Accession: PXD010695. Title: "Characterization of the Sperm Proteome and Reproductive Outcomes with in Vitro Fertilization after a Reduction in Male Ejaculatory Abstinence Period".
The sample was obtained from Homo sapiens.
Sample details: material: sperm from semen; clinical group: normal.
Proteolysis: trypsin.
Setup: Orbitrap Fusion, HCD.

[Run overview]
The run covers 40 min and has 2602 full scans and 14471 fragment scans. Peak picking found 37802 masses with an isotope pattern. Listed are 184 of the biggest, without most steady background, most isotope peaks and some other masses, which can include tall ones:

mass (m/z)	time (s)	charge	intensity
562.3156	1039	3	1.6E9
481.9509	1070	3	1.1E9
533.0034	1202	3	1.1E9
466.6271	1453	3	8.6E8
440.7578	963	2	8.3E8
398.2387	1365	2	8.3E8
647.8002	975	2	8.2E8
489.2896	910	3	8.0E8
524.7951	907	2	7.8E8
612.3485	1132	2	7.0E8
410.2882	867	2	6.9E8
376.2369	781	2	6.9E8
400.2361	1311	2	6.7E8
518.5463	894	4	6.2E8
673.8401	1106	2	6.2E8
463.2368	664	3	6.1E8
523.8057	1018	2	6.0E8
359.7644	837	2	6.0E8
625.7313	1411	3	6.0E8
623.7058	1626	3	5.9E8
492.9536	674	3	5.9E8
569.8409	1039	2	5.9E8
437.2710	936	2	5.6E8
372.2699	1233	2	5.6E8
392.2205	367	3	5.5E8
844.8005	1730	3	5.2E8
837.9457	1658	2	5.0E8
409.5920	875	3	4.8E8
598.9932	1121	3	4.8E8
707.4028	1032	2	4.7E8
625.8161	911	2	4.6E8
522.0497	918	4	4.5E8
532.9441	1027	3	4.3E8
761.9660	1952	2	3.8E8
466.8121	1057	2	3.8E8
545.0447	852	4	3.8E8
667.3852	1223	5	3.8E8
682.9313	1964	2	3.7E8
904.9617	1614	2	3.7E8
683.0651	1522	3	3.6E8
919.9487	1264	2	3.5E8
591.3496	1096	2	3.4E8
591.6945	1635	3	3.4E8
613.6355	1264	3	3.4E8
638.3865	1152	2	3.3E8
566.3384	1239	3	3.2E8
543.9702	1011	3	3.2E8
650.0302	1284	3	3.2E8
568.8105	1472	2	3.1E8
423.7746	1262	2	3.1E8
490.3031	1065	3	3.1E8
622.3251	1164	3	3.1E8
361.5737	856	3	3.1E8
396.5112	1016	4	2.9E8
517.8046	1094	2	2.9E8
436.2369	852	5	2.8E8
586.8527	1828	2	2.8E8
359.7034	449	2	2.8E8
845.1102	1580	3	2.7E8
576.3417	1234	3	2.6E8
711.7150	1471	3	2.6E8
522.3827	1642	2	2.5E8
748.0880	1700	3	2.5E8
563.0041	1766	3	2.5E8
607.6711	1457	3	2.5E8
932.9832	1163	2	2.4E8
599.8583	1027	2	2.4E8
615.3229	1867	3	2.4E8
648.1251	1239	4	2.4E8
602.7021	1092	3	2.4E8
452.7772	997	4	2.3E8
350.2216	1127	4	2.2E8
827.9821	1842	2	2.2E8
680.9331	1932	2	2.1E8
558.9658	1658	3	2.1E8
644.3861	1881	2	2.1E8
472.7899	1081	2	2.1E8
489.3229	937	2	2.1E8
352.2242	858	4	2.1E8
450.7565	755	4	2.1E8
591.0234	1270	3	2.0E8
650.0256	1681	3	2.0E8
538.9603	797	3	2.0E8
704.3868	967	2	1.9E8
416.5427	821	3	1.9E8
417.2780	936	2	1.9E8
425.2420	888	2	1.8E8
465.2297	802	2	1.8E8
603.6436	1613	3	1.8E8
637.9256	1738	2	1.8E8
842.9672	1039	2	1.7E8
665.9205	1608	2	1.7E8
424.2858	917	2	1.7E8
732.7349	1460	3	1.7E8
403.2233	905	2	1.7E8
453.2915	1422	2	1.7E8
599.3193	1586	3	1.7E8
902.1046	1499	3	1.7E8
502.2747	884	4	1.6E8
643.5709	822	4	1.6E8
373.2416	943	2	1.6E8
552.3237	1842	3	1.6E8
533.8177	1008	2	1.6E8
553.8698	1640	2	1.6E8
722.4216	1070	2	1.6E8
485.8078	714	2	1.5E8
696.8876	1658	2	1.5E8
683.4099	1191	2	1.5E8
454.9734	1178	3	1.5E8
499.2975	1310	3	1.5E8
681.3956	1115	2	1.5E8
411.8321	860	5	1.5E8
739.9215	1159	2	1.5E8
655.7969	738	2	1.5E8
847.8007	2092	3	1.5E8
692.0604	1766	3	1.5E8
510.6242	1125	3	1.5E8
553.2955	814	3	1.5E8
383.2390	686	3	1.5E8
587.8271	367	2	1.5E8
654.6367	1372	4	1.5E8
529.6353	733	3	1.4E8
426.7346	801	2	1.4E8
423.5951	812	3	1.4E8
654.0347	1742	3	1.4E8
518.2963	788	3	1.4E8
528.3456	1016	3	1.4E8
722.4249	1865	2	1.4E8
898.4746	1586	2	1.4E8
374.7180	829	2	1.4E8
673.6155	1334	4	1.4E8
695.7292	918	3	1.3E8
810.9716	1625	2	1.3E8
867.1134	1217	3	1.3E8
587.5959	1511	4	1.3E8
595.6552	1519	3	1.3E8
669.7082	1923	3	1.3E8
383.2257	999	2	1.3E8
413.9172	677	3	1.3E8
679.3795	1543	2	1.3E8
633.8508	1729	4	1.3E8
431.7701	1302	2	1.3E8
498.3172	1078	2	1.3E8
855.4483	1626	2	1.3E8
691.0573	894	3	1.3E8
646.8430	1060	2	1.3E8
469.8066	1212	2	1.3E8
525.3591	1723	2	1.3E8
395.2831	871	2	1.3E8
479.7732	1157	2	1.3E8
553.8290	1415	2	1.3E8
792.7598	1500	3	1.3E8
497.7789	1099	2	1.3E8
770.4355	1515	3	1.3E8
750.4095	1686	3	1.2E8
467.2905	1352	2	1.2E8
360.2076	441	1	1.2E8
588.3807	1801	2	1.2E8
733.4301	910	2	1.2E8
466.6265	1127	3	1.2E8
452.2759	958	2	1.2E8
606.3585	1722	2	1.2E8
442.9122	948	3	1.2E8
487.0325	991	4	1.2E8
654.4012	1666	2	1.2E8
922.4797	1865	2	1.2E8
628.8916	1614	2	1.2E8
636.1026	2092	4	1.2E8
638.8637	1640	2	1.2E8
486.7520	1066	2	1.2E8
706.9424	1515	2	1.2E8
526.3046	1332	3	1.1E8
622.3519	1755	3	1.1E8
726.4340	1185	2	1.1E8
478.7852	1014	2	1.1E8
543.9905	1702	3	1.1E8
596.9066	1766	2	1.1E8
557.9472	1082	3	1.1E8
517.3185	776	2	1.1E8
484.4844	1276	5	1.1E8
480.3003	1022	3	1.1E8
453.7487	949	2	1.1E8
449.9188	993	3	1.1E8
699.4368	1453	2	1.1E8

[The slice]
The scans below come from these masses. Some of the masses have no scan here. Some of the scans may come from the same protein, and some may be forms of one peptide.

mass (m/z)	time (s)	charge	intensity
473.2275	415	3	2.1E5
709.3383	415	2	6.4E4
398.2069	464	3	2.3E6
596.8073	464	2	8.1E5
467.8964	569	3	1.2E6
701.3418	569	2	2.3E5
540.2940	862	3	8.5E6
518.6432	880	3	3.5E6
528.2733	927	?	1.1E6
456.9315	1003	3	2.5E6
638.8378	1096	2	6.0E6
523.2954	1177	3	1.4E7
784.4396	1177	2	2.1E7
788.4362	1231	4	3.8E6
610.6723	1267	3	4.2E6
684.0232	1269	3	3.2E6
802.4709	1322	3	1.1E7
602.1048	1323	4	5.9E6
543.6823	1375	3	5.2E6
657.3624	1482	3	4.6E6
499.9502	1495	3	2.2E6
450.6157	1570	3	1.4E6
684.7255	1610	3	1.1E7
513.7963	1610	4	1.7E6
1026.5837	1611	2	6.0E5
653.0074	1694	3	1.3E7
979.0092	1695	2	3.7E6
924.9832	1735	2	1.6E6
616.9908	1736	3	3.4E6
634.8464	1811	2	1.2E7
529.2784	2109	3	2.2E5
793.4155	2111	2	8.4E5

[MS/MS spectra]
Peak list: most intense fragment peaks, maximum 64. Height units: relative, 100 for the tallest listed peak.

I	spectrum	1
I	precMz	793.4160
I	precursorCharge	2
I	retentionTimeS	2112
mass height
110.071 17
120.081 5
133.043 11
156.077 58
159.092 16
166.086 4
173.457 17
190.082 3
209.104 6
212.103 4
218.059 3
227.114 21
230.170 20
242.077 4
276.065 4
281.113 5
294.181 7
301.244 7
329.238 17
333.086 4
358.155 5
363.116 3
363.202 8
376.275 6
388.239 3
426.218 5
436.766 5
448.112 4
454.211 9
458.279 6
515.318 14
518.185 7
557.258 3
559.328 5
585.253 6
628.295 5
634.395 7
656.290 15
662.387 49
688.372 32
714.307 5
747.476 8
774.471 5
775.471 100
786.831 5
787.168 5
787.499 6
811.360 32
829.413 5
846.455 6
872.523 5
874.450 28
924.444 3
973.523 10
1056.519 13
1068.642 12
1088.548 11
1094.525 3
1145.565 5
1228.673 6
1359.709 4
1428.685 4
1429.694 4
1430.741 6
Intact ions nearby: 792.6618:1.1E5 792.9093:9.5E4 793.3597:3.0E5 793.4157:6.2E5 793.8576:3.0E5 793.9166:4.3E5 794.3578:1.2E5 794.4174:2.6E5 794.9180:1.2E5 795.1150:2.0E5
Matched peaks:
- y1 +H, 156.077
- y2 +A, 227.114
- y3 +M, 358.155
- y4 +C[Carbamidomethyl], 518.185
- y6 +PV, 714.307
- y7 +P, 811.360
- y8 +L, 924.444
- b1 +[TMT6plex]-V, 329.238
- b2 +W, 515.318
- b3 +F, 662.387
- b4 +L, 775.471
- b5 +P, 872.523
- b7 +PV, 1068.642
- b8 +C[Carbamidomethyl], 1228.673
- b9 +M, 1359.709
- b10 +A, 1430.741
- y2-H2O, 209.104
- a1, 301.244
- a3, 634.395
- a4, 747.476
- int(PPV), 294.181
- int(C[Carbamidomethyl]MA), 363.116
- int(PPVC[Carbamidomethyl]), 454.211
- int(PPVC[Carbamidomethyl]M), 585.253
- int(PPVC[Carbamidomethyl]MA), 656.290
- immonium H, 110.071
- immonium F, 120.081
- immonium C(cam), 133.043
- immonium W, 159.092
- intact tag, 230.170
Peptide call: [TMT6plex]-VWFLPPVC[Carbamidomethyl]MAH
Probability: 0.99
Could also be: none in contention
Source protein: Constitutive coactivator of PPAR-gamma-like protein 1 (FAM120A, Q9NZB2)

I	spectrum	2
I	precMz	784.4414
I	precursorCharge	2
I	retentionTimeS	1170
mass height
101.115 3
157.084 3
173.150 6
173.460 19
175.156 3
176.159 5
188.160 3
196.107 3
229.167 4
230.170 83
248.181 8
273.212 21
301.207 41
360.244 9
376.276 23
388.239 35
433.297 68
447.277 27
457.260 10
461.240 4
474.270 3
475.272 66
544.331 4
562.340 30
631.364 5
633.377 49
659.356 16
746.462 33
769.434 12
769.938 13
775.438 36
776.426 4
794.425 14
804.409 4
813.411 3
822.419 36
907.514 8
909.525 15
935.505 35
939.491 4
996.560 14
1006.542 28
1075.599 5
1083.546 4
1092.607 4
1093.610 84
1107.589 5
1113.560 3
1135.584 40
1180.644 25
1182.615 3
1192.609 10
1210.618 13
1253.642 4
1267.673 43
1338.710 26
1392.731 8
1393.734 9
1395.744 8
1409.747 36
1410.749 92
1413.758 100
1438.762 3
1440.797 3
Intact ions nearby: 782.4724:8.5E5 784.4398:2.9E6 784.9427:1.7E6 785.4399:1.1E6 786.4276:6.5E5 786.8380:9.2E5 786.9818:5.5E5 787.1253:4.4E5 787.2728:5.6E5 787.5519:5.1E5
Matched peaks:
- y1 +K[TMT6plex], 376.276
- y2 +G, 433.297
- y3 +E, 562.340
- y4 +A, 633.377
- y5 +L, 746.462
- y6 +Y, 909.525
- y7 +S, 996.560
- y8 +P, 1093.610
- y9 +S, 1180.644
- y10 +S, 1267.673
- b1 +[TMT6plex]-A, 301.207
- b2 +S, 388.239
- b3 +S, 475.272
- b5 +PS, 659.356
- b6 +Y, 822.419
- b7 +L, 935.505
- b8 +A, 1006.542
- b9 +E, 1135.584
- b10 +G, 1192.609
- y3-H2O, 544.331
- y8-H2O, 1075.599
- b3-H2O, 457.260
- b6-H2O, 804.409
- a1, 273.212
- a2, 360.244
- a3, 447.277
- a5, 631.364
- a6, 794.425
- a7, 907.514
- a9, 1107.589
- precursor-H2O²⁺, 775.438
- int(PSYL), 461.240
- intact tag, 230.170
Peptide call: [TMT6plex]-ASSPSYLAEGK[TMT6plex]
Probability: 0.99
Could also be: none in contention
Source protein: IQ domain-containing protein N (IQCN, Q9H0B3)

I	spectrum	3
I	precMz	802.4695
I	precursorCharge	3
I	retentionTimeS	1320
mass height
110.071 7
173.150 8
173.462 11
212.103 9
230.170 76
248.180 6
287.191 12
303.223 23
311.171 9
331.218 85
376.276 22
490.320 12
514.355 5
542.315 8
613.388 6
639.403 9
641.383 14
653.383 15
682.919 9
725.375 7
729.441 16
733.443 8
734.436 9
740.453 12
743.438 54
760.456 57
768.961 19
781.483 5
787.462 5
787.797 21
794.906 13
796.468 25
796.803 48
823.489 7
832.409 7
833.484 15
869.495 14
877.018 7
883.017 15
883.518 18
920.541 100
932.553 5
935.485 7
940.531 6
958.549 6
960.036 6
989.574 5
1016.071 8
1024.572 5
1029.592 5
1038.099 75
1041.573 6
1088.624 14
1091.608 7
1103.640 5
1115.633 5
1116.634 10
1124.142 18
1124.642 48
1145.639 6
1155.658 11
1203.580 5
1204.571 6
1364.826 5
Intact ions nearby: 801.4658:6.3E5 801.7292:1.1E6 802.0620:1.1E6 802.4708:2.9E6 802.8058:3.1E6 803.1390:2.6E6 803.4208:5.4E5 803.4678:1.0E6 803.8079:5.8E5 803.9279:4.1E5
Matched peaks:
- y1 +K[TMT6plex], 376.276
- y2 +N, 490.320
- y3 +Y, 653.383
- y5 +GL, 823.489
- y6 +P, 920.541
- y7²⁺ +K[TMT6plex], 639.403
- y8 +S, 1364.826
- y8²⁺, 682.919
- y9²⁺ +T, 733.443
- y10²⁺ +A, 768.961
- y11²⁺ +E, 833.484
- y12²⁺ +V, 883.017
- y13²⁺ +V, 932.553
- y14²⁺ +N, 989.574
- y15²⁺ +P, 1038.099
- b1 +[TMT6plex]-T, 331.218
- b3 +PN, 542.315
- b4 +V, 641.383
- b5 +V, 740.453
- b6 +E, 869.495
- b7 +A, 940.531
- b8 +T, 1041.573
- b10²⁺ +SK[TMT6plex], 743.438
- b13²⁺ +PGL, 877.018
- b14²⁺ +Y, 958.549
- y10-NH3²⁺, 760.456
- y15-NH3²⁺, 1029.592
- b10-H2O²⁺, 734.436
- a1, 303.223
- a4, 613.388
- precursor-H2O³⁺, 796.468
- precursor-NH3³⁺, 796.803
- int(PN), 212.103
- int(PNV), 311.171
- intact tag, 230.170
- y12²⁺+i, 883.518
Peptide call: [TMT6plex]-TPNVVEATSK[TMT6plex]PGLYNK[TMT6plex]
Probability: 0.99
Could also be: none in contention
Source protein: Dynein axonemal heavy chain 17 (DNAH17, Q9UFH2)

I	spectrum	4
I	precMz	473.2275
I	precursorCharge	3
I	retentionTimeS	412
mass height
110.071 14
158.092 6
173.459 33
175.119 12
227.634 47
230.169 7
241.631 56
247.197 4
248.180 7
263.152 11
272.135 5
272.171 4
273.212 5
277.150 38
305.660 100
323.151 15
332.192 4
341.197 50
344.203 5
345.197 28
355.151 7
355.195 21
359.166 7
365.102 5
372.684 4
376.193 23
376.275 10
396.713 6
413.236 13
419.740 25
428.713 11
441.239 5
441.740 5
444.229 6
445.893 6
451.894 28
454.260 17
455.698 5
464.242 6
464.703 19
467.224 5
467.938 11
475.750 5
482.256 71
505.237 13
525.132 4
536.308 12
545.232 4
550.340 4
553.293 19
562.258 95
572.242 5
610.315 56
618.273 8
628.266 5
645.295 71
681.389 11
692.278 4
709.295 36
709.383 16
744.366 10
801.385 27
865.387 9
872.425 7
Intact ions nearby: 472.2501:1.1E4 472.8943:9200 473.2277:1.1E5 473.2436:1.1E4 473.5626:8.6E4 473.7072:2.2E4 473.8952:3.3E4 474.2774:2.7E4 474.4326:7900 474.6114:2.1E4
Matched peaks:
- y1 +R, 175.119
- y3 +SN, 376.193
- y4 +E, 505.237
- y5 +G, 562.258
- y6 +M[Oxidation], 709.295
- y6²⁺, 355.151
- y8 +GV, 865.387
- b1 +[TMT6plex]-D, 345.197
- b2 +H, 482.256
- b2²⁺, 241.631
- b3 +A, 553.293
- b3²⁺, 277.150
- b4 +G, 610.315
- b4²⁺, 305.660
- b5 +V, 709.383
- b5²⁺, 355.195
- b6²⁺ +M[Oxidation], 428.713
- y1-NH3, 158.092
- y2-NH3, 272.135
- y3-NH3, 359.166
- y5-NH3, 545.232
- y6-CH4SO, 645.295
- y6-CH4SO²⁺, 323.151
- y7-CH4SO, 744.366
- y8-CH4SO, 801.385
- y9-CH4SO, 872.425
- b2-H2O, 464.242
- a2, 454.260
- a5, 681.389
- precursor-CH4SO³⁺, 451.894
- precursor-H2O³⁺, 467.224
- immonium H, 110.071
- intact tag, 230.169
Peptide call: [TMT6plex]-DHAGVM[Oxidation]GESNR
Probability: 0.99
Could also be: none in contention
Source protein: Rap1 GTPase-GDP dissociation stimulator 1 (RAP1GDS1, P52306)

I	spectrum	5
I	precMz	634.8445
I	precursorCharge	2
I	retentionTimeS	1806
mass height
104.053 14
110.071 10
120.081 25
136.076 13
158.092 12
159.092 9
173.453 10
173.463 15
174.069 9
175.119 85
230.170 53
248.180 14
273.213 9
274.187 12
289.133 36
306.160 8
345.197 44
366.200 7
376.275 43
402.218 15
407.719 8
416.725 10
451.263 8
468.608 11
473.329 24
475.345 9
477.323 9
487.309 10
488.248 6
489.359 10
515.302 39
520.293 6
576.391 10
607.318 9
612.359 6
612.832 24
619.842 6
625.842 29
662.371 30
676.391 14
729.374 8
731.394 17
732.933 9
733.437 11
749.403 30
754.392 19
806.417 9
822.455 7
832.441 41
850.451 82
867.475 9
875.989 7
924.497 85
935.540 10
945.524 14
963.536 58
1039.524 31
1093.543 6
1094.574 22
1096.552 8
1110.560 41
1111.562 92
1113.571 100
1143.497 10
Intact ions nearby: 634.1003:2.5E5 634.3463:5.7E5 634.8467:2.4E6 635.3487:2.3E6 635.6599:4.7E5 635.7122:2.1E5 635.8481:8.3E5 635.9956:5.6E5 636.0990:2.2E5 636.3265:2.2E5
Matched peaks:
- y1 +R, 175.119
- y2 +M, 306.160
- y4 +TI, 520.293
- y5 +S, 607.318
- y6 +F, 754.392
- y7 +L, 867.475
- y8 +G, 924.497
- b1 +[TMT6plex]-D, 345.197
- b2 +G, 402.218
- b3 +L, 515.302
- b4 +F, 662.371
- b5 +S, 749.403
- b6 +T, 850.451
- b7 +I, 963.536
- b8 +M, 1094.574
- y1-NH3, 158.092
- y2-NH3, 289.133
- b5-H2O, 731.394
- b6-H2O, 832.441
- b7-H2O, 945.524
- a3, 487.309
- a6, 822.455
- a7, 935.540
- precursor-H2O²⁺, 625.842
- immonium M, 104.053
- immonium F, 120.081
- intact tag, 230.170
Peptide call: [TMT6plex]-DGLFSTIMR
Probability: 0.99
Could also be: none in contention
Source protein: Dynein axonemal heavy chain 17 (DNAH17, Q9UFH2)

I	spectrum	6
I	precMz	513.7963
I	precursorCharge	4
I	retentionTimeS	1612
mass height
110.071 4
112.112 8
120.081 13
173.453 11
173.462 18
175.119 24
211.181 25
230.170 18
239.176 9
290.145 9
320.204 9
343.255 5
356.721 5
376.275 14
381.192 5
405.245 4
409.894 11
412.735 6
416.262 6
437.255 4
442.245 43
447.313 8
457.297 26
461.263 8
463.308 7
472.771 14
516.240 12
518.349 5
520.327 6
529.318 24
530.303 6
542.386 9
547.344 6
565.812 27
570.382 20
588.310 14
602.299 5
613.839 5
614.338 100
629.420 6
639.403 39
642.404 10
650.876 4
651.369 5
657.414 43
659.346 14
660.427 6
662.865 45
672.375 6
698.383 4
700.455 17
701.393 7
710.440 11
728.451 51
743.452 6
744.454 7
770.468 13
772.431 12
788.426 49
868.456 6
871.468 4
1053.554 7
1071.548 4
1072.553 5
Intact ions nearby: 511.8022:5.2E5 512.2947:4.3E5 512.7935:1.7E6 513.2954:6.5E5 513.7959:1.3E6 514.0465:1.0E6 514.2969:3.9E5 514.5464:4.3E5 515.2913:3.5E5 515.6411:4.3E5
Matched peaks:
- y1 +R, 175.119
- y2 +D, 290.145
- y4 +PE, 516.240
- y5²⁺ +K[TMT6plex], 437.255
- y6²⁺ +A, 472.771
- y7²⁺ +W, 565.812
- y8²⁺ +P, 614.338
- y8³⁺, 409.894
- y9²⁺ +P, 662.865
- y9³⁺, 442.245
- y10²⁺ +A, 698.383
- b1 +[TMT6plex]-L, 343.255
- b3 +GG, 457.297
- b4 +L, 570.382
- b5 +S, 657.414
- b6 +A, 728.451
- b5-H2O, 639.403
- b6-H2O, 710.440
- a4, 542.386
- a5, 629.420
- a6, 700.455
- int(PPW), 381.192
- intact tag, 230.170
Peptide call: [TMT6plex]-LGGLSAPPWAK[TMT6plex]PEDR
Probability: 0.99
Could also be: none in contention
Source protein: IQ domain-containing protein N (IQCN, Q9H0B3)

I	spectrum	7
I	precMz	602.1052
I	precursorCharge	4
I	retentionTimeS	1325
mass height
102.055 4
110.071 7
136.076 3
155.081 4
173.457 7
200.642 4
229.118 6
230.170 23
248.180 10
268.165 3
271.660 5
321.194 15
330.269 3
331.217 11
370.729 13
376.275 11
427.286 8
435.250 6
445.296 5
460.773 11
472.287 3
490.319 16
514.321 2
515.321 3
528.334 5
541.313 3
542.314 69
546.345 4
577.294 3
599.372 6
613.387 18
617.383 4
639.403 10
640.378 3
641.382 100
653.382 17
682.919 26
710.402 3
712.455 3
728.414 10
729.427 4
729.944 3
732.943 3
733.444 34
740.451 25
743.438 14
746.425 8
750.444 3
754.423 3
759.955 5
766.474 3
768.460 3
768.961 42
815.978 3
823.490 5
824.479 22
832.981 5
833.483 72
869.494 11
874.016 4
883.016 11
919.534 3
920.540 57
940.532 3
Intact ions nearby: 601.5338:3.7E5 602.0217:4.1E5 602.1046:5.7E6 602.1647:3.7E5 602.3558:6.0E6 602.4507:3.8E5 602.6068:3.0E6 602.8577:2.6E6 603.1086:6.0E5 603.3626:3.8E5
The same neutral mass as scan 3, in a different charge state and at about the same time. Shared peaks include scan 3's y5, y6, y7²⁺, y8²⁺, y9²⁺, y10²⁺, y11²⁺ and y12²⁺.
Matched peaks:
- y1 +K[TMT6plex], 376.275
- y2 +N, 490.319
- y3 +Y, 653.382
- y5 +GL, 823.490
- y6 +P, 920.540
- y6²⁺, 460.773
- y7²⁺ +K[TMT6plex], 639.403
- y8²⁺ +S, 682.919
- y9²⁺ +T, 733.444
- y10²⁺ +A, 768.961
- y11²⁺ +E, 833.483
- y12²⁺ +V, 883.016
- b1 +[TMT6plex]-T, 331.217
- b3 +PN, 542.314
- b4 +V, 641.382
- b5 +V, 740.451
- b6 +E, 869.494
- b7 +A, 940.532
- b10²⁺ +TSK[TMT6plex], 743.438
- y10-H2O²⁺, 759.955
- y11-H2O²⁺, 824.479
- y12-H2O²⁺, 874.016
- a3, 514.321
- a4, 613.387
- a5, 712.455
- int(PG), 155.081
- int(VE), 229.118
- int(PGL), 268.165
- int(SK[TMT6plex]-H2O), 427.286
- int(SK[TMT6plex]), 445.296
- int(TSK[TMT6plex]-H2O), 528.334
- int(TSK[TMT6plex]), 546.345
- int(SK[TMT6plex]PG), 599.372
- int(ATSK[TMT6plex]), 617.383
- immonium E, 102.055
- immonium Y, 136.076
- intact tag, 230.170
Peptide call: [TMT6plex]-TPNVVEATSK[TMT6plex]PGLYNK[TMT6plex]
Probability: 0.99
Could also be: none in contention
Source protein: Dynein axonemal heavy chain 17 (DNAH17, Q9UFH2)

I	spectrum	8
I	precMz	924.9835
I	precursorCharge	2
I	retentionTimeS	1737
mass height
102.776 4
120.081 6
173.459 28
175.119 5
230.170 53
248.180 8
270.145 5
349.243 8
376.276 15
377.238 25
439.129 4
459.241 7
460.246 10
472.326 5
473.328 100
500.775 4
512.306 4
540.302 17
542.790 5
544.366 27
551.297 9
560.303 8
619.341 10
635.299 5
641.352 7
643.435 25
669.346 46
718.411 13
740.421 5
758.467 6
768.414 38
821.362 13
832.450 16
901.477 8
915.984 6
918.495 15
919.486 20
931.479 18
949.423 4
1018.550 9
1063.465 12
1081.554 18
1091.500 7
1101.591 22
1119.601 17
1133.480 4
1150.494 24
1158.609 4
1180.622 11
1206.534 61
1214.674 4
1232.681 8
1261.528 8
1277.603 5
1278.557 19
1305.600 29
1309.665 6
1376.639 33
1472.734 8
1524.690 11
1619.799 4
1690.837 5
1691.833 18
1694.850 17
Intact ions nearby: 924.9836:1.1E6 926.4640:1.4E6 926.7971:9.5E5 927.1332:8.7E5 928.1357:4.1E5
Matched peaks:
- y1 +K[TMT6plex], 376.276
- y2 +P, 473.328
- y3 +A, 544.366
- y4 +V, 643.435
- y5 +D, 758.467
- y6 +C[Carbamidomethyl], 918.495
- y7 +Y, 1081.554
- y8 +V, 1180.622
- y9 +E, 1309.665
- y10 +Y, 1472.734
- b1 +[TMT6plex]-F, 377.238
- b2 +Y, 540.302
- b3 +E, 669.346
- b4 +V, 768.414
- b5 +Y, 931.479
- b6 +C[Carbamidomethyl], 1091.500
- b7 +D, 1206.534
- b8 +V, 1305.600
- b9 +A, 1376.639
- a1, 349.243
- a2, 512.306
- a3, 641.352
- a4, 740.421
- a8, 1277.603
- precursor-H2O²⁺, 915.984
- int(YC[Carbamidomethyl]D), 439.129
- immonium F, 120.081
- intact tag, 230.170
Peptide call: [TMT6plex]-FYEVYC[Carbamidomethyl]DVAPK[TMT6plex]
Probability: 0.99
Could also be: none in contention
Source protein: Dynein axonemal heavy chain 17 (DNAH17, Q9UFH2)

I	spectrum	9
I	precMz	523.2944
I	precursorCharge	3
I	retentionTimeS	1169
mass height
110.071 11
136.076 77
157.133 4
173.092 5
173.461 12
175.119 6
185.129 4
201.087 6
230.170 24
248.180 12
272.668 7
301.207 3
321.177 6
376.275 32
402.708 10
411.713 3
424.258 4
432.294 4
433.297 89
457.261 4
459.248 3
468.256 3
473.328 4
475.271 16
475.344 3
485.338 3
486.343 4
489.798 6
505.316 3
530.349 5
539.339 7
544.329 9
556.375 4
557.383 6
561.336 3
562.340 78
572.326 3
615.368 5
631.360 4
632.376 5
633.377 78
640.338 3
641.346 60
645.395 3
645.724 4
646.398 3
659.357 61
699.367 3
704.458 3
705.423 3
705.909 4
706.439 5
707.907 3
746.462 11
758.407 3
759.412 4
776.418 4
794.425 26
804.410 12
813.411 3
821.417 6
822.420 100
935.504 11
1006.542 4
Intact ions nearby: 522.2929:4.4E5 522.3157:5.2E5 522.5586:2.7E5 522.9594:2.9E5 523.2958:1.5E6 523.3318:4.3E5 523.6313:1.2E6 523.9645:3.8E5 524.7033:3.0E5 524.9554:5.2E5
Same neutral mass as scan 2, in a different charge state and at about the same time. Recurring here: scan 2's b6, b7, b8, y1, y2, y3, y4 and y5.
Matched peaks:
- y1 +K[TMT6plex], 376.275
- y2 +G, 433.297
- y3 +E, 562.340
- y4 +A, 633.377
- y5 +L, 746.462
- b1 +[TMT6plex]-A, 301.207
- b3 +SS, 475.271
- b4 +P, 572.326
- b5 +S, 659.357
- b6 +Y, 822.420
- b7 +L, 935.504
- b8 +A, 1006.542
- y3-H2O, 544.329
- y3-H2O²⁺, 272.668
- y4-H2O, 615.368
- b3-H2O, 457.261
- b5-H2O, 641.346
- b6-H2O, 804.410
- a5, 631.360
- a6, 794.425
- int(LA-CO), 157.133
- int(AE-CO), 173.092
- int(LA), 185.129
- int(AE), 201.087
- immonium Y, 136.076
- intact tag, 230.170
Peptide call: [TMT6plex]-ASSPSYLAEGK[TMT6plex]
Probability: 0.99
Could also be: none in contention
Source protein: IQ domain-containing protein N (IQCN, Q9H0B3)

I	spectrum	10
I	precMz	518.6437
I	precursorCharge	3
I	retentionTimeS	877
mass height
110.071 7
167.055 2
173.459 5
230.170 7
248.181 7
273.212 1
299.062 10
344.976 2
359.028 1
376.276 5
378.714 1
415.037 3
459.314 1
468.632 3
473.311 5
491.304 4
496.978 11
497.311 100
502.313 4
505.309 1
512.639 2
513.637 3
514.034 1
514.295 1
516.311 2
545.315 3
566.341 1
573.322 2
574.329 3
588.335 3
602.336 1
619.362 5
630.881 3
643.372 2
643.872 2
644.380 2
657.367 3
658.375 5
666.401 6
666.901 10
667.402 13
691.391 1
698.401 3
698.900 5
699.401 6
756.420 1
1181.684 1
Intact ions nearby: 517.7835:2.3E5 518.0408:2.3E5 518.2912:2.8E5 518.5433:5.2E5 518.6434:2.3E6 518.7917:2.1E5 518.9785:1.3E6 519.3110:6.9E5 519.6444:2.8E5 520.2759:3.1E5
Matched peaks:
- y1 +K[TMT6plex], 376.276
- y4²⁺ +K[TMT6plex]EM[Oxidation], 505.309
- y6²⁺ +LD, 619.362
- b3 +[TMT6plex]-SLD, 545.315
- b5²⁺ +K[TMT6plex]E, 516.311
- y2-CH4SO, 459.314
- y4-CH4SO²⁺, 473.311
- precursor-CH4SO³⁺, 497.311
- precursor-H2O³⁺, 512.639
- intact tag, 230.170
Peptide call: [TMT6plex]-SLDK[TMT6plex]EM[Oxidation]K[TMT6plex]
Probability: 0.90
Could also be: none in contention
Source protein: Dynein axonemal heavy chain 17 (DNAH17, Q9UFH2)

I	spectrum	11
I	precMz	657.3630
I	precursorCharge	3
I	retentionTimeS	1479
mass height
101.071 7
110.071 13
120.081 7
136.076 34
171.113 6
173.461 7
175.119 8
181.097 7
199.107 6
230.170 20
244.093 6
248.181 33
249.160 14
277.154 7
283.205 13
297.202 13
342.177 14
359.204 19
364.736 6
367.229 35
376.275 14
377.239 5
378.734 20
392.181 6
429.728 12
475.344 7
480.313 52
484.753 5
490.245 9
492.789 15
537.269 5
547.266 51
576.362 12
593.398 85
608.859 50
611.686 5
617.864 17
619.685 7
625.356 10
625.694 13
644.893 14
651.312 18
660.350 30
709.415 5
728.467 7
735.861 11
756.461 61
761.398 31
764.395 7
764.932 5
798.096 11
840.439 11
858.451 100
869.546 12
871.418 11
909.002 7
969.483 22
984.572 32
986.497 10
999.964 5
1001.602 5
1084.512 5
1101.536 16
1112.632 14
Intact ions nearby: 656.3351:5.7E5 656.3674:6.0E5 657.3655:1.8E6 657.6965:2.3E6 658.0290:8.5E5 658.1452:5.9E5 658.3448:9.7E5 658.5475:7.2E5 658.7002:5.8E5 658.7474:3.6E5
Matched peaks:
- y1 +R, 175.119
- y3 +PS, 359.204
- y4 +M, 490.245
- y5 +G, 547.266
- y6 +L, 660.350
- y7 +T, 761.398
- y8 +P, 858.451
- y8²⁺, 429.728
- y10 +DQ, 1101.536
- b1 +[TMT6plex]-H, 367.229
- b2 +I, 480.313
- b3 +I, 593.398
- b3²⁺, 297.202
- b4 +Y, 756.461
- b4²⁺, 378.734
- b5 +I, 869.546
- b6 +D, 984.572
- b6²⁺, 492.789
- b7 +Q, 1112.632
- y3-NH3, 342.177
- y8-H2O, 840.439
- y9-NH3, 969.483
- y9-H2O²⁺, 484.753
- y10-NH3, 1084.512
- a4, 728.467
- int(LG), 171.113
- int(PT-H2O), 181.097
- int(PT), 199.107
- int(DQ), 244.093
- int(IY-CO), 249.160
- int(IY), 277.154
- int(YID), 392.181
- immonium Q, 101.071
- immonium H, 110.071
- immonium Y, 136.076
- intact tag, 230.170
Peptide call: [TMT6plex]-HIIYIDQPTLGMPSR
Probability: 0.99
Could also be: none in contention
Source protein: Membrane metallo-endopeptidase-like 1 (MMEL1, Q495T6)

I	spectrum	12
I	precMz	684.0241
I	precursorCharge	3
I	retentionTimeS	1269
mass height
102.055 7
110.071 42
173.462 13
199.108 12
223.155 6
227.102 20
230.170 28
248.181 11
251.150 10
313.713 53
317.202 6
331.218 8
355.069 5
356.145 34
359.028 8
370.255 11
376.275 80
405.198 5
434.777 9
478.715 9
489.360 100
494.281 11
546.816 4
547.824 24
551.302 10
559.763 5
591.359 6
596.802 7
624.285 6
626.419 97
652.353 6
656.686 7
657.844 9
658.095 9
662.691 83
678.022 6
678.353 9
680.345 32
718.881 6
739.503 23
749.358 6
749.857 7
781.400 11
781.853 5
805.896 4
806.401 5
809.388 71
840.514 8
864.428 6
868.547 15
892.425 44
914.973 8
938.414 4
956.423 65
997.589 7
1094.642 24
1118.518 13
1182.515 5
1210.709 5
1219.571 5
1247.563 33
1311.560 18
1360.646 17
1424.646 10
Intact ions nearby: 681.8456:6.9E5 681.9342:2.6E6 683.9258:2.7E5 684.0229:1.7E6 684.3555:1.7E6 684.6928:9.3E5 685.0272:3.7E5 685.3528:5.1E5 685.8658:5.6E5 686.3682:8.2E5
Matched peaks:
- y1 +K[TMT6plex], 376.275
- y2 +L, 489.360
- y3 +H, 626.419
- y3²⁺, 313.713
- y4 +I, 739.503
- y4²⁺, 370.255
- y5 +E, 868.547
- y5²⁺, 434.777
- y6 +E, 997.589
- y7 +P, 1094.642
- y7²⁺, 547.824
- b1 +[TMT6plex]-T, 331.218
- b2 +Y, 494.281
- b3 +G, 551.302
- b4 +E, 680.345
- b5 +E, 809.388
- b6 +M[Oxidation], 956.423
- b8 +PE, 1182.515
- b9 +E, 1311.560
- b10 +I, 1424.646
- b6-CH4SO, 892.425
- b6-H2O, 938.414
- b8-CH4SO, 1118.518
- b9-CH4SO, 1247.563
- b10-CH4SO, 1360.646
- a4, 652.353
- precursor-CH4SO³⁺, 662.691
- precursor-H2O³⁺, 678.022
- precursor-NH3³⁺, 678.353
- int(PE-CO), 199.108
- int(IH-CO), 223.155
- int(PE), 227.102
- int(IH), 251.150
- int(PEE), 356.145
- immonium E, 102.055
- immonium H, 110.071
- intact tag, 230.170
Peptide call: [TMT6plex]-TYGEEM[Oxidation]PEEIHLK[TMT6plex]
Probability: 0.99
Could also be: none in contention
Source protein: Dynein axonemal heavy chain 17 (DNAH17, Q9UFH2)

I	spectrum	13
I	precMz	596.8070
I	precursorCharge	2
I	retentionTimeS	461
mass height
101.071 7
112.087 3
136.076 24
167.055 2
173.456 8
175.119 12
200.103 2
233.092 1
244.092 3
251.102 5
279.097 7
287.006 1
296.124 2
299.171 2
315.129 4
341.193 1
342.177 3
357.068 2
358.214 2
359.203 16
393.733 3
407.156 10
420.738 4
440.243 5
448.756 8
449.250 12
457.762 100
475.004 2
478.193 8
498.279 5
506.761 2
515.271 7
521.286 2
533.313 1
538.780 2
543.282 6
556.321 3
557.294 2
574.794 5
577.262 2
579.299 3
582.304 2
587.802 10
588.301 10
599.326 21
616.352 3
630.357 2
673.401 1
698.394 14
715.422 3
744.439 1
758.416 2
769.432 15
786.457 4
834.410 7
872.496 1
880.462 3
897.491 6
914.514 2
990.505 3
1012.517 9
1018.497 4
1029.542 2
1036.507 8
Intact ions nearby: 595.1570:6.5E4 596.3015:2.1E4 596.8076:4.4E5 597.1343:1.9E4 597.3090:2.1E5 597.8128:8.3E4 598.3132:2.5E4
Matched peaks:
- y1 +R, 175.119
- y3 +PS, 359.203
- y5 +TR, 616.352
- y6 +V, 715.422
- y6²⁺, 358.214
- y7 +A, 786.457
- y7²⁺, 393.733
- y8 +Q, 914.514
- y8²⁺, 457.762
- y9 +D, 1029.542
- y9²⁺, 515.271
- b2 +YD, 279.097
- b3 +Q, 407.156
- b4 +A, 478.193
- b5 +V, 577.262
- b7 +TR, 834.410
- b9 +PS, 1018.497
- y3-H2O, 341.193
- y3-NH3, 342.177
- y4-NH3, 498.279
- y5-NH3, 599.326
- y6-NH3, 698.394
- y7-NH3, 769.432
- y8-NH3, 897.491
- y8-H2O²⁺, 448.756
- y8-NH3²⁺, 449.250
- y9-NH3, 1012.517
- y9-NH3²⁺, 506.761
- a2, 251.102
- a9, 990.505
- precursor-H2O²⁺, 587.802
- int(QA), 200.103
- int(DQ), 244.092
- int(QAV), 299.171
- int(DQA), 315.129
- immonium Q, 101.071
- immonium R-NH3, 112.087
- immonium Y, 136.076
- precursor-H2O²⁺+i, 588.301
Peptide call: YDQAVTRPSR
Probability: 0.99
Could also be: none in contention
Source protein: IQ domain-containing protein N (IQCN, Q9H0B3)

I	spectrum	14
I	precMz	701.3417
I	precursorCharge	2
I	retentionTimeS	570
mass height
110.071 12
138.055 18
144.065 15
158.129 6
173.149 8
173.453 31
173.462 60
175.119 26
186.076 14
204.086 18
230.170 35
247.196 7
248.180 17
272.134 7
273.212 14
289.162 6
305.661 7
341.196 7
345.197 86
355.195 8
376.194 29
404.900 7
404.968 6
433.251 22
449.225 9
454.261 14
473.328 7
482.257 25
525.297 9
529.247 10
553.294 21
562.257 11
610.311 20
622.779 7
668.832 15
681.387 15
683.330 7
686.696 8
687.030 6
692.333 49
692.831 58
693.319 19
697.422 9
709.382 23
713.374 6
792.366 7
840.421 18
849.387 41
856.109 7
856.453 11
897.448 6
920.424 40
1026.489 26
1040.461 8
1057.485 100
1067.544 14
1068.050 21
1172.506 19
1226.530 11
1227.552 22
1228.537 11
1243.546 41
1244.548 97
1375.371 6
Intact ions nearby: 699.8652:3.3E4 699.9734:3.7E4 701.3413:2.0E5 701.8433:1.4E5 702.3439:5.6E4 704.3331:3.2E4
Compared with scan 4, this peptide measures about 15.99 Da lighter. The peaks in common include scan 4's b2, b3, b4, b5, b5²⁺, y1, y3 and y5. Shifted by that mass: that scan's y8 to 849.387.
Matched peaks:
- y1 +R, 175.119
- y2 +N, 289.162
- y3 +S, 376.194
- y5 +GE, 562.257
- y7 +VM, 792.366
- y8 +G, 849.387
- y9 +A, 920.424
- y10 +H, 1057.485
- y10²⁺, 529.247
- b1 +[TMT6plex]-D, 345.197
- b2 +H, 482.257
- b3 +A, 553.294
- b4 +G, 610.311
- b5 +V, 709.382
- b5²⁺, 355.195
- b6 +M, 840.421
- b7 +G, 897.448
- b7²⁺, 449.225
- b8 +E, 1026.489
- b10 +SN, 1227.552
- y2-NH3, 272.134
- y10-NH3, 1040.461
- a2, 454.261
- a3, 525.297
- a5, 681.387
- precursor-H2O²⁺, 692.333
- precursor-NH3²⁺, 692.831
- immonium H, 110.071
- intact tag, 230.170
Peptide call: [TMT6plex]-DHAGVMGESNR
Probability: 0.99
Could also be: none in contention
Source protein: Rap1 GTPase-GDP dissociation stimulator 1 (RAP1GDS1, P52306)

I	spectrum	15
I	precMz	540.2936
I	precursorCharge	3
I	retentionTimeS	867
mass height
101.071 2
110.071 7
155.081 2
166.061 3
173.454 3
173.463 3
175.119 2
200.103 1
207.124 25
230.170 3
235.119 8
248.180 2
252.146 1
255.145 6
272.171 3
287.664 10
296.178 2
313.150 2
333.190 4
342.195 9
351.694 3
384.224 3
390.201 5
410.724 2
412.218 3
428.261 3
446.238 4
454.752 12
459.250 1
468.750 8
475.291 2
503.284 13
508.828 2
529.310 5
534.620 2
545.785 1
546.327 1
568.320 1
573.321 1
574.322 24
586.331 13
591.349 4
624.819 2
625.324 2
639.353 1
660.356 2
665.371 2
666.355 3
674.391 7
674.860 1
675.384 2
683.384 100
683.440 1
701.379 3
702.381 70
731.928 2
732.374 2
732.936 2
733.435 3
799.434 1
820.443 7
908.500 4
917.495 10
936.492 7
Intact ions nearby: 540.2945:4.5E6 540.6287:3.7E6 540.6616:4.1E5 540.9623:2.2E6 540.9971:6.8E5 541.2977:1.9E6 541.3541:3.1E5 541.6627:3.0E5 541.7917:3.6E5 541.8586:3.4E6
Matched peaks:
- y1 +R, 175.119
- y2 +P, 272.171
- y4 +GV, 428.261
- y5 +T, 529.310
- y6 +G, 586.331
- y7 +P, 683.384
- y7²⁺, 342.195
- y8 +H, 820.443
- y8²⁺, 410.724
- y9 +P, 917.495
- y9²⁺, 459.250
- b1 +[TMT6plex]-C[Carbamidomethyl], 390.201
- b2 +L, 503.284
- b3 +A, 574.322
- b4 +Q, 702.381
- b5 +P, 799.434
- b6 +H, 936.492
- b6²⁺, 468.750
- b8²⁺ +PG, 545.785
- b10²⁺ +TG, 624.819
- y2-NH3, 255.145
- y6-H2O, 568.320
- y7-H2O, 665.371
- y7-NH3, 666.355
- y7-H2O²⁺, 333.190
- a2, 475.291
- a3, 546.327
- a6, 908.500
- precursor-NH3³⁺, 534.620
- int(PG), 155.081
- int(AQ), 200.103
- int(PH-CO), 207.124
- int(PH), 235.119
- int(PGTG), 313.150
- int(PGTGV), 412.218
- immonium Q, 101.071
- immonium H, 110.071
- intact tag, 230.170
- b10²⁺+i, 625.324
Peptide call: [TMT6plex]-C[Carbamidomethyl]LAQPHPGTGVPR
Probability: 0.99
Could also be: none in contention
Source protein: IQ domain-containing protein N (IQCN, Q9H0B3)

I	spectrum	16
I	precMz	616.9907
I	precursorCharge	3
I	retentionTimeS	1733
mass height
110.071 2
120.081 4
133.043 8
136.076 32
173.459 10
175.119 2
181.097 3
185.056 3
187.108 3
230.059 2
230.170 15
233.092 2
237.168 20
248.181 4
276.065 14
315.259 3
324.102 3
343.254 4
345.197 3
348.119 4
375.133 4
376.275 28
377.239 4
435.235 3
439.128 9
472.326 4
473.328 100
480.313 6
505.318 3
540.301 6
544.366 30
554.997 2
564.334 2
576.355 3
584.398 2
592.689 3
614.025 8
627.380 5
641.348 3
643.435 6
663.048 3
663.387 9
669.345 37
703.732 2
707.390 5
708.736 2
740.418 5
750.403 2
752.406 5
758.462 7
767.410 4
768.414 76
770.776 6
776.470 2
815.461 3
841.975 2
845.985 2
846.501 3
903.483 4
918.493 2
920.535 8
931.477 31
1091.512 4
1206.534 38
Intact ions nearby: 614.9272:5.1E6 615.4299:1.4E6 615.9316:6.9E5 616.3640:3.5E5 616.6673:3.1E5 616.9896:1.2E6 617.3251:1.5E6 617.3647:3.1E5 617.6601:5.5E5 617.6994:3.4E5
The same neutral mass as scan 8, at another charge and at about the same time. Shared peaks include that scan's b6, b7, y1, y2, y3, y4, y5 and y6.
Matched peaks:
- y1 +K[TMT6plex], 376.275
- y2 +P, 473.328
- y2²⁺, 237.168
- y3 +A, 544.366
- y4 +V, 643.435
- y5 +D, 758.462
- y6 +C[Carbamidomethyl], 918.493
- b1 +[TMT6plex]-F, 377.239
- b2 +Y, 540.301
- b3 +E, 669.345
- b4 +V, 768.414
- b5 +Y, 931.477
- b6 +C[Carbamidomethyl], 1091.512
- b7 +D, 1206.534
- b4-H2O, 750.403
- a3, 641.348
- a4, 740.418
- a5, 903.483
- int(C[Carbamidomethyl]D), 276.065
- int(YC[Carbamidomethyl]), 324.102
- int(C[Carbamidomethyl]DV), 375.133
- int(YC[Carbamidomethyl]D), 439.128
- immonium F, 120.081
- immonium C(cam), 133.043
- immonium Y, 136.076
- intact tag, 230.170
Peptide call: [TMT6plex]-FYEVYC[Carbamidomethyl]DVAPK[TMT6plex]
Probability: 0.99
Could also be: none in contention
Source protein: Dynein axonemal heavy chain 17 (DNAH17, Q9UFH2)

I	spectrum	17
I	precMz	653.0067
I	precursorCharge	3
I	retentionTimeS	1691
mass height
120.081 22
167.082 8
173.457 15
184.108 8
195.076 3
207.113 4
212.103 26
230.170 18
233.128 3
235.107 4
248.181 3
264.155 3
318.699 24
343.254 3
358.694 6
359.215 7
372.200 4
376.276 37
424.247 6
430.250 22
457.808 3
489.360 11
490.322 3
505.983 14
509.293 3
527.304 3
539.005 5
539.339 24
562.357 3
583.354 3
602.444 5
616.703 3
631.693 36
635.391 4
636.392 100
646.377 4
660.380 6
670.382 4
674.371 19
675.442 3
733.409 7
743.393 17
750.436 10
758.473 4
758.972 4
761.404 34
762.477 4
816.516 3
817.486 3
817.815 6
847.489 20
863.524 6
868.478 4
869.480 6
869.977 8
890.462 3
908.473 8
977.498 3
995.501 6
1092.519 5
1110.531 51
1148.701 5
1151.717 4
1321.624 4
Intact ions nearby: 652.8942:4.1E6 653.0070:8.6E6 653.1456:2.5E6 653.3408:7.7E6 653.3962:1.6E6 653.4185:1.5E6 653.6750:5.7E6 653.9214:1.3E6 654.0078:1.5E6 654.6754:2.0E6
Matched peaks:
- y1 +K[TMT6plex], 376.276
- y2 +Y, 539.339
- y3 +P, 636.392
- y3²⁺, 318.699
- y4 +N, 750.436
- y5 +P, 847.489
- y5²⁺, 424.247
- b1 +[TMT6plex]-E, 359.215
- b2 +A, 430.250
- b3 +P, 527.304
- b4 +F, 674.371
- b5 +S, 761.404
- b6 +F, 908.473
- b7 +S, 995.501
- b8 +D, 1110.531
- b10 +PN, 1321.624
- y4-NH3, 733.409
- b3-H2O, 509.293
- b5-H2O, 743.393
- b6-H2O, 890.462
- b7-H2O, 977.498
- b8-H2O, 1092.519
- a4, 646.377
- int(PN-CO), 184.108
- int(FS-CO), 207.113
- int(PN), 212.103
- int(FS), 235.107
- immonium F, 120.081
- intact tag, 230.170
Peptide call: [TMT6plex]-EAPFSFSDPNPYK[TMT6plex]
Probability: 0.99
Could also be: none in contention
Source protein: Dynein axonemal heavy chain 17 (DNAH17, Q9UFH2)

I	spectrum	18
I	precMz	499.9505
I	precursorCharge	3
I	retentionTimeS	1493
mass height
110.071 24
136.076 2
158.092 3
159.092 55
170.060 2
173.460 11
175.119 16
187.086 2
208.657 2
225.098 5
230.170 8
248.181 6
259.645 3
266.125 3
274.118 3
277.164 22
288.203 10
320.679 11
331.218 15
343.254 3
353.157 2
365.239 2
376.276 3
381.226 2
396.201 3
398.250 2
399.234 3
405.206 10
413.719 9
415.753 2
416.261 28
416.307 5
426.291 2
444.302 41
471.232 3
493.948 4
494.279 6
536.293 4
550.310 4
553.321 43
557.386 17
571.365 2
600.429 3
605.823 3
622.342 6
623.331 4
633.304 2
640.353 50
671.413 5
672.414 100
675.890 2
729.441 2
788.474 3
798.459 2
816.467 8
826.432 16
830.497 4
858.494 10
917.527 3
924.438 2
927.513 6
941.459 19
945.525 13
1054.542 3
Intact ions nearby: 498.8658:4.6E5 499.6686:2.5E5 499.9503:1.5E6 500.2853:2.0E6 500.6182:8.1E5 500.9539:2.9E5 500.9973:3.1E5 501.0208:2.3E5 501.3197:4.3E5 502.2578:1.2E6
Matched peaks:
- y1 +R, 175.119
- y2 +I, 288.203
- y3 +Q, 416.261
- y4 +H, 553.321
- y4²⁺, 277.164
- y5 +S, 640.353
- y5²⁺, 320.679
- y6 +W, 826.432
- y6²⁺, 413.719
- y7 +D, 941.459
- y7²⁺, 471.232
- y8 +I, 1054.542
- b1 +[TMT6plex]-T, 331.218
- b2 +I, 444.302
- b3 +I, 557.386
- b4 +D, 672.414
- b5 +W, 858.494
- b6 +S, 945.525
- b8²⁺ +HQ, 605.823
- y1-NH3, 158.092
- y3-H2O, 398.250
- y3-NH3, 399.234
- y4-NH3, 536.293
- y5-H2O, 622.342
- y5-NH3, 623.331
- y6-NH3²⁺, 405.206
- y7-NH3, 924.438
- b2-H2O, 426.291
- b6-H2O, 927.513
- a2, 416.307
- a5, 830.497
- a6, 917.527
- precursor-H2O³⁺, 493.948
- precursor-NH3³⁺, 494.279
- int(SH), 225.098
- int(HQ), 266.125
- int(WS), 274.118
- int(SHQ), 353.157
- immonium H, 110.071
- immonium W, 159.092
- intact tag, 230.170
Peptide call: [TMT6plex]-TIIDWSHQIR
Probability: 0.99
Could also be: none in contention
Source protein: Dynein axonemal heavy chain 17 (DNAH17, Q9UFH2)

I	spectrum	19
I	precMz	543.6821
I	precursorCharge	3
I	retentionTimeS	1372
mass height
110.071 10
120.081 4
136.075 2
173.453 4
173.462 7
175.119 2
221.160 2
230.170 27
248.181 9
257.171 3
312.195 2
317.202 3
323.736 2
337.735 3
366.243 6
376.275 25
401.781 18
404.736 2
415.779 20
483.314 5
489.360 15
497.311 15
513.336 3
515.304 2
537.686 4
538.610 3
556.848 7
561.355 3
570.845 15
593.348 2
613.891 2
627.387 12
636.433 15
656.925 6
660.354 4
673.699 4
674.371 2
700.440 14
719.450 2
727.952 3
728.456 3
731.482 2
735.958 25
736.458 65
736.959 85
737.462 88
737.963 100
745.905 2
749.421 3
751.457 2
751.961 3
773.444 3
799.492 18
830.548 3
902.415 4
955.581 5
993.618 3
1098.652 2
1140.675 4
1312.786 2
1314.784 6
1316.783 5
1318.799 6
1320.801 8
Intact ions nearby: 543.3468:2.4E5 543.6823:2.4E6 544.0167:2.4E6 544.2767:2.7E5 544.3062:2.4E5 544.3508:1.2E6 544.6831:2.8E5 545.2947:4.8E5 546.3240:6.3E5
Matched peaks:
- y1 +K[TMT6plex], 376.275
- y2 +I, 489.360
- y3 +F, 636.433
- y4 +Y, 799.492
- y6 +GV, 955.581
- y7²⁺ +K[TMT6plex], 656.925
- b1 +[TMT6plex]-S, 317.202
- b2²⁺ +K[TMT6plex], 337.735
- b3 +G, 731.482
- b3²⁺, 366.243
- b4 +V, 830.548
- b4²⁺, 415.779
- b5 +Y, 993.618
- b5²⁺, 497.311
- b6 +F, 1140.675
- b6²⁺, 570.845
- b7²⁺ +I, 627.387
- immonium F, 120.081
- immonium Y, 136.075
- intact tag, 230.170
Peptide call: [TMT6plex]-SK[TMT6plex]GVYFIK[TMT6plex]
Probability: 0.99
Could also be: none in contention
Source protein: Dynein axonemal heavy chain 17 (DNAH17, Q9UFH2)

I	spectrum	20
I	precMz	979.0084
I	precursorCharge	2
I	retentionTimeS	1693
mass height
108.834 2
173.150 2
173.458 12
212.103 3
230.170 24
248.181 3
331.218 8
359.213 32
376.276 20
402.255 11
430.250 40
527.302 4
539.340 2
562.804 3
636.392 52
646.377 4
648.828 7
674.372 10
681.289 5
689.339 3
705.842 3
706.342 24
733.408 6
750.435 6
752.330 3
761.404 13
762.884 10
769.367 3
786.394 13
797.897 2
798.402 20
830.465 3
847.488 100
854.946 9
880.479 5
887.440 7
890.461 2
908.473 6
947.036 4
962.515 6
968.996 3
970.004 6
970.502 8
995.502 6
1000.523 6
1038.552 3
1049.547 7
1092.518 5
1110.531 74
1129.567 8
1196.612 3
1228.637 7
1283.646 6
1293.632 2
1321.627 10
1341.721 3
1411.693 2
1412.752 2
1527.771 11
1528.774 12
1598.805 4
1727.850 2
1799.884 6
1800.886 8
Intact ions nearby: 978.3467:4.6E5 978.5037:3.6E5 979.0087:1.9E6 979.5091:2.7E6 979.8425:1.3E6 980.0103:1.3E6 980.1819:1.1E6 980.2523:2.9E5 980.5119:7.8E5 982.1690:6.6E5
The same neutral mass as scan 17, at another charge and at about the same time. Recurring here: scan 17's b7, b8, b10, y1, y2, y3, y4 and y5.
Matched peaks:
- y1 +K[TMT6plex], 376.276
- y2 +Y, 539.340
- y3 +P, 636.392
- y4 +N, 750.435
- y5 +P, 847.488
- y6 +D, 962.515
- y7 +S, 1049.547
- y8 +F, 1196.612
- y9 +S, 1283.646
- y11 +PF, 1527.771
- y12 +A, 1598.805
- b1 +[TMT6plex]-E, 359.213
- b2 +A, 430.250
- b3 +P, 527.302
- b4 +F, 674.372
- b5 +S, 761.404
- b6 +F, 908.473
- b7 +S, 995.502
- b8 +D, 1110.531
- b10 +PN, 1321.627
- y4-NH3, 733.408
- y5-NH3, 830.465
- b6-H2O, 890.461
- b8-H2O, 1092.518
- a1, 331.218
- a2, 402.255
- a4, 646.377
- a6, 880.479
- a10, 1293.632
- precursor-H2O²⁺, 970.004
- precursor-NH3²⁺, 970.502
- int(PN), 212.103
- int(PFSFSD), 681.289
- intact tag, 230.170
- y11+i, 1528.774
Peptide call: [TMT6plex]-EAPFSFSDPNPYK[TMT6plex]
Probability: 0.99
Could also be: none in contention
Source protein: Dynein axonemal heavy chain 17 (DNAH17, Q9UFH2)

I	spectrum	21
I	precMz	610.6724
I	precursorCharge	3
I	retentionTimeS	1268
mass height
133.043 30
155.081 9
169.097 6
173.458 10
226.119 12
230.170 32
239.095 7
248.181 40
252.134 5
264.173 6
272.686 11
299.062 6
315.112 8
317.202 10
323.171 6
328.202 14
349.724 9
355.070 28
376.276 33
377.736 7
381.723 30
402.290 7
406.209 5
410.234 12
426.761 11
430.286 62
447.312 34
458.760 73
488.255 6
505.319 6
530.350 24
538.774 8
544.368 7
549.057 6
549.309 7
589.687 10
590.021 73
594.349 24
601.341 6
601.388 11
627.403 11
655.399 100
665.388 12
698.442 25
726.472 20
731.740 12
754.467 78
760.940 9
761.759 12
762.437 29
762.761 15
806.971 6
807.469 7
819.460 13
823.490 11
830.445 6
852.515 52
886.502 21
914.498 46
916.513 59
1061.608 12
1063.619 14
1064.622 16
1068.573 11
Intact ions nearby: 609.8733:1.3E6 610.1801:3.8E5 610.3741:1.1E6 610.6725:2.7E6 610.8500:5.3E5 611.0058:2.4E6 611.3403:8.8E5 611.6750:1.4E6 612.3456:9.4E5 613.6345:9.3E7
Matched peaks:
- y1 +K[TMT6plex], 376.276
- y2 +A, 447.312
- y3 +M[Oxidation], 594.349
- y4 +A, 665.388
- y5 +P, 762.437
- y5²⁺, 381.723
- y6 +G, 819.460
- y6²⁺, 410.234
- y7 +P, 916.513
- y7²⁺, 458.760
- y8²⁺ +C[Carbamidomethyl], 538.774
- b1 +[TMT6plex]-S, 317.202
- b2 +L, 430.286
- b4 +PQ, 655.399
- b5 +V, 754.467
- b6 +C[Carbamidomethyl], 914.498
- b8 +PG, 1068.573
- y3-CH4SO, 530.350
- y4-CH4SO, 601.388
- y5-CH4SO, 698.442
- y5-CH4SO²⁺, 349.724
- y7-CH4SO, 852.515
- y7-CH4SO²⁺, 426.761
- a2, 402.290
- a4, 627.403
- a5, 726.472
- a6, 886.502
- int(PG), 155.081
- int(PA), 169.097
- int(PQ), 226.119
- int(PGP), 252.134
- int(C[Carbamidomethyl]PG), 315.112
- int(PGPA), 323.171
- immonium C(cam), 133.043
- intact tag, 230.170
Peptide call: [TMT6plex]-SLPQVC[Carbamidomethyl]PGPAM[Oxidation]AK[TMT6plex]
Probability: 0.99
Could also be: none in contention
Source protein: IQ domain-containing protein N (IQCN, Q9H0B3)

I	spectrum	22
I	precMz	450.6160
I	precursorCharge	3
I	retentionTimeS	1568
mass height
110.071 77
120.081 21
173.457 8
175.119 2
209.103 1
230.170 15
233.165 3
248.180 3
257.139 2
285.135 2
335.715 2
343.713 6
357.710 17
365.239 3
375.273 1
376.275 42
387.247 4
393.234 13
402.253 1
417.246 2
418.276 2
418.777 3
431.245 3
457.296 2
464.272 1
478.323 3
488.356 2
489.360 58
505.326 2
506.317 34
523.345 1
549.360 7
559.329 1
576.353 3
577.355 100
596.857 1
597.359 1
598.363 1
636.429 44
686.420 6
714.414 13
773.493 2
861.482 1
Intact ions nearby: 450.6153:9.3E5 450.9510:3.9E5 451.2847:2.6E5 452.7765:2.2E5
Matched peaks:
- y1 +K[TMT6plex], 376.275
- y2 +L, 489.360
- y3 +F, 636.429
- y4 +H, 773.493
- y4²⁺, 387.247
- b1 +[TMT6plex]-Y, 393.234
- b2 +L, 506.317
- b3 +A, 577.355
- b4 +H, 714.414
- b4²⁺, 357.710
- b5 +F, 861.482
- b5²⁺, 431.245
- a1, 365.239
- a2, 478.323
- a3, 549.360
- a4, 686.420
- int(AH), 209.103
- int(HF-CO), 257.139
- int(HF), 285.135
- immonium H, 110.071
- immonium F, 120.081
- intact tag, 230.170
Peptide call: [TMT6plex]-YLAHFLK[TMT6plex]
Probability: 0.99
Could also be: none in contention
Source protein: Dynein axonemal heavy chain 17 (DNAH17, Q9UFH2)

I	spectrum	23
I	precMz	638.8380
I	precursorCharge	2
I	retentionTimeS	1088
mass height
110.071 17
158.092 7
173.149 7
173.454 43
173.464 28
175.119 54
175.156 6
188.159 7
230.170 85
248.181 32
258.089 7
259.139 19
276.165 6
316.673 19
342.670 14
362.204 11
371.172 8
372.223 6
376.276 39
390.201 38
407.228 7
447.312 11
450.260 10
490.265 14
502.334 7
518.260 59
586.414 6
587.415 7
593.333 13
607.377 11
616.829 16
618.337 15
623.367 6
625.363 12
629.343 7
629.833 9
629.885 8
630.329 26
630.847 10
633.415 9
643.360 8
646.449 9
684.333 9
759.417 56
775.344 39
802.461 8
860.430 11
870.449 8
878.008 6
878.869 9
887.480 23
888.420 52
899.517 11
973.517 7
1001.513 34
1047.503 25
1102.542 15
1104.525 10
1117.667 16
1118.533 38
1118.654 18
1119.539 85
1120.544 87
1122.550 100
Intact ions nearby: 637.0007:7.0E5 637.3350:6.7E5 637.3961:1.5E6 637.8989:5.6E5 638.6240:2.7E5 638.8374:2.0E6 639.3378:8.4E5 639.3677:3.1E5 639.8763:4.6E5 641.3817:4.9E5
Matched peaks:
- y1 +R, 175.119
- y2 +T, 276.165
- y4 +LL, 502.334
- y6 +PC[Carbamidomethyl], 759.417
- y7 +Q, 887.480
- b1 +[TMT6plex]-C[Carbamidomethyl], 390.201
- b2 +Q, 518.260
- b4 +PC[Carbamidomethyl], 775.344
- b5 +L, 888.420
- b6 +L, 1001.513
- y1-NH3, 158.092
- y2-NH3, 259.139
- y3-NH3, 372.223
- y7-NH3, 870.449
- a1, 362.204
- a2, 490.265
- a5, 860.430
- a6, 973.517
- precursor-H2O²⁺, 629.833
- precursor-NH3²⁺, 630.329
- int(PC[Carbamidomethyl]L), 371.172
- intact tag, 230.170
Peptide call: [TMT6plex]-C[Carbamidomethyl]QPC[Carbamidomethyl]LLTR
Probability: 0.99
Could also be: none in contention
Source protein: IQ domain-containing protein N (IQCN, Q9H0B3)

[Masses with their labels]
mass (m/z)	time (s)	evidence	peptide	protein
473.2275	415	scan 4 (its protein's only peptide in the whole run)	[TMT6plex]-DHAGVM[Oxidation]GESNR	RAP1GDS1 (rests on one peptide)
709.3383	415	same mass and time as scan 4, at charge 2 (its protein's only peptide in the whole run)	[TMT6plex]-DHAGVM[Oxidation]GESNR	RAP1GDS1 (rests on one peptide)
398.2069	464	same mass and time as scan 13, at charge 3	YDQAVTRPSR	IQCN
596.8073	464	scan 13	YDQAVTRPSR	IQCN
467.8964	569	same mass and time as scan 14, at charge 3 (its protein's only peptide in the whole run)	[TMT6plex]-DHAGVMGESNR	RAP1GDS1 (rests on one peptide)
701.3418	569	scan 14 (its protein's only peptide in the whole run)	[TMT6plex]-DHAGVMGESNR	RAP1GDS1 (rests on one peptide)
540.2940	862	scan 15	[TMT6plex]-C[Carbamidomethyl]LAQPHPGTGVPR	IQCN
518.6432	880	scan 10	[TMT6plex]-SLDK[TMT6plex]EM[Oxidation]K[TMT6plex]	DNAH17
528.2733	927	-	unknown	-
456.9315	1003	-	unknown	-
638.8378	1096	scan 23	[TMT6plex]-C[Carbamidomethyl]QPC[Carbamidomethyl]LLTR	IQCN
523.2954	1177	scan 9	[TMT6plex]-ASSPSYLAEGK[TMT6plex]	IQCN
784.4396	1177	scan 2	[TMT6plex]-ASSPSYLAEGK[TMT6plex]	IQCN
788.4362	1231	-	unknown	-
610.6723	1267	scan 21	[TMT6plex]-SLPQVC[Carbamidomethyl]PGPAM[Oxidation]AK[TMT6plex]	IQCN
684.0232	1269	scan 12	[TMT6plex]-TYGEEM[Oxidation]PEEIHLK[TMT6plex]	DNAH17
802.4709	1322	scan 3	[TMT6plex]-TPNVVEATSK[TMT6plex]PGLYNK[TMT6plex]	DNAH17
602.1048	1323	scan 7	[TMT6plex]-TPNVVEATSK[TMT6plex]PGLYNK[TMT6plex]	DNAH17
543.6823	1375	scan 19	[TMT6plex]-SK[TMT6plex]GVYFIK[TMT6plex]	DNAH17
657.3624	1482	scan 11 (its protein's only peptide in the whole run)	[TMT6plex]-HIIYIDQPTLGMPSR	MMEL1 (rests on one peptide)
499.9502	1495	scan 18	[TMT6plex]-TIIDWSHQIR	DNAH17
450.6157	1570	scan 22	[TMT6plex]-YLAHFLK[TMT6plex]	DNAH17
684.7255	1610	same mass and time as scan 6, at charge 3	[TMT6plex]-LGGLSAPPWAK[TMT6plex]PEDR	IQCN
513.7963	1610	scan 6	[TMT6plex]-LGGLSAPPWAK[TMT6plex]PEDR	IQCN
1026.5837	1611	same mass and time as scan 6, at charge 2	[TMT6plex]-LGGLSAPPWAK[TMT6plex]PEDR	IQCN
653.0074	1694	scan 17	[TMT6plex]-EAPFSFSDPNPYK[TMT6plex]	DNAH17
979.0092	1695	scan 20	[TMT6plex]-EAPFSFSDPNPYK[TMT6plex]	DNAH17
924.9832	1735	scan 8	[TMT6plex]-FYEVYC[Carbamidomethyl]DVAPK[TMT6plex]	DNAH17
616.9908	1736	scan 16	[TMT6plex]-FYEVYC[Carbamidomethyl]DVAPK[TMT6plex]	DNAH17
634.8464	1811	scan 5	[TMT6plex]-DGLFSTIMR	DNAH17
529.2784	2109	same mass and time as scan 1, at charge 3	[TMT6plex]-VWFLPPVC[Carbamidomethyl]MAH	FAM120A
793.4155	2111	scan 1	[TMT6plex]-VWFLPPVC[Carbamidomethyl]MAH	FAM120A

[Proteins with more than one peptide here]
- Scans 2, 6, 9, 13, 15, 21 and 23: 6 peptides of IQ domain-containing protein N (IQCN, Q9H0B3). These scans cover residues 257-264, 302-311, 440-452, 569-579, 582-594 and 788-802 of its 1180 residues.
- Scans 3, 5, 7, 8, 10, 12, 16, 17, 18, 19, 20 and 22: 9 peptides of Dynein axonemal heavy chain 17 (DNAH17, Q9UFH2). These scans cover residues 74-81, 196-205, 1155-1167, 1221-1233, 1322-1328, 1464-1470, 1537-1552, 2180-2188 and 3251-3261 of its 4462 residues.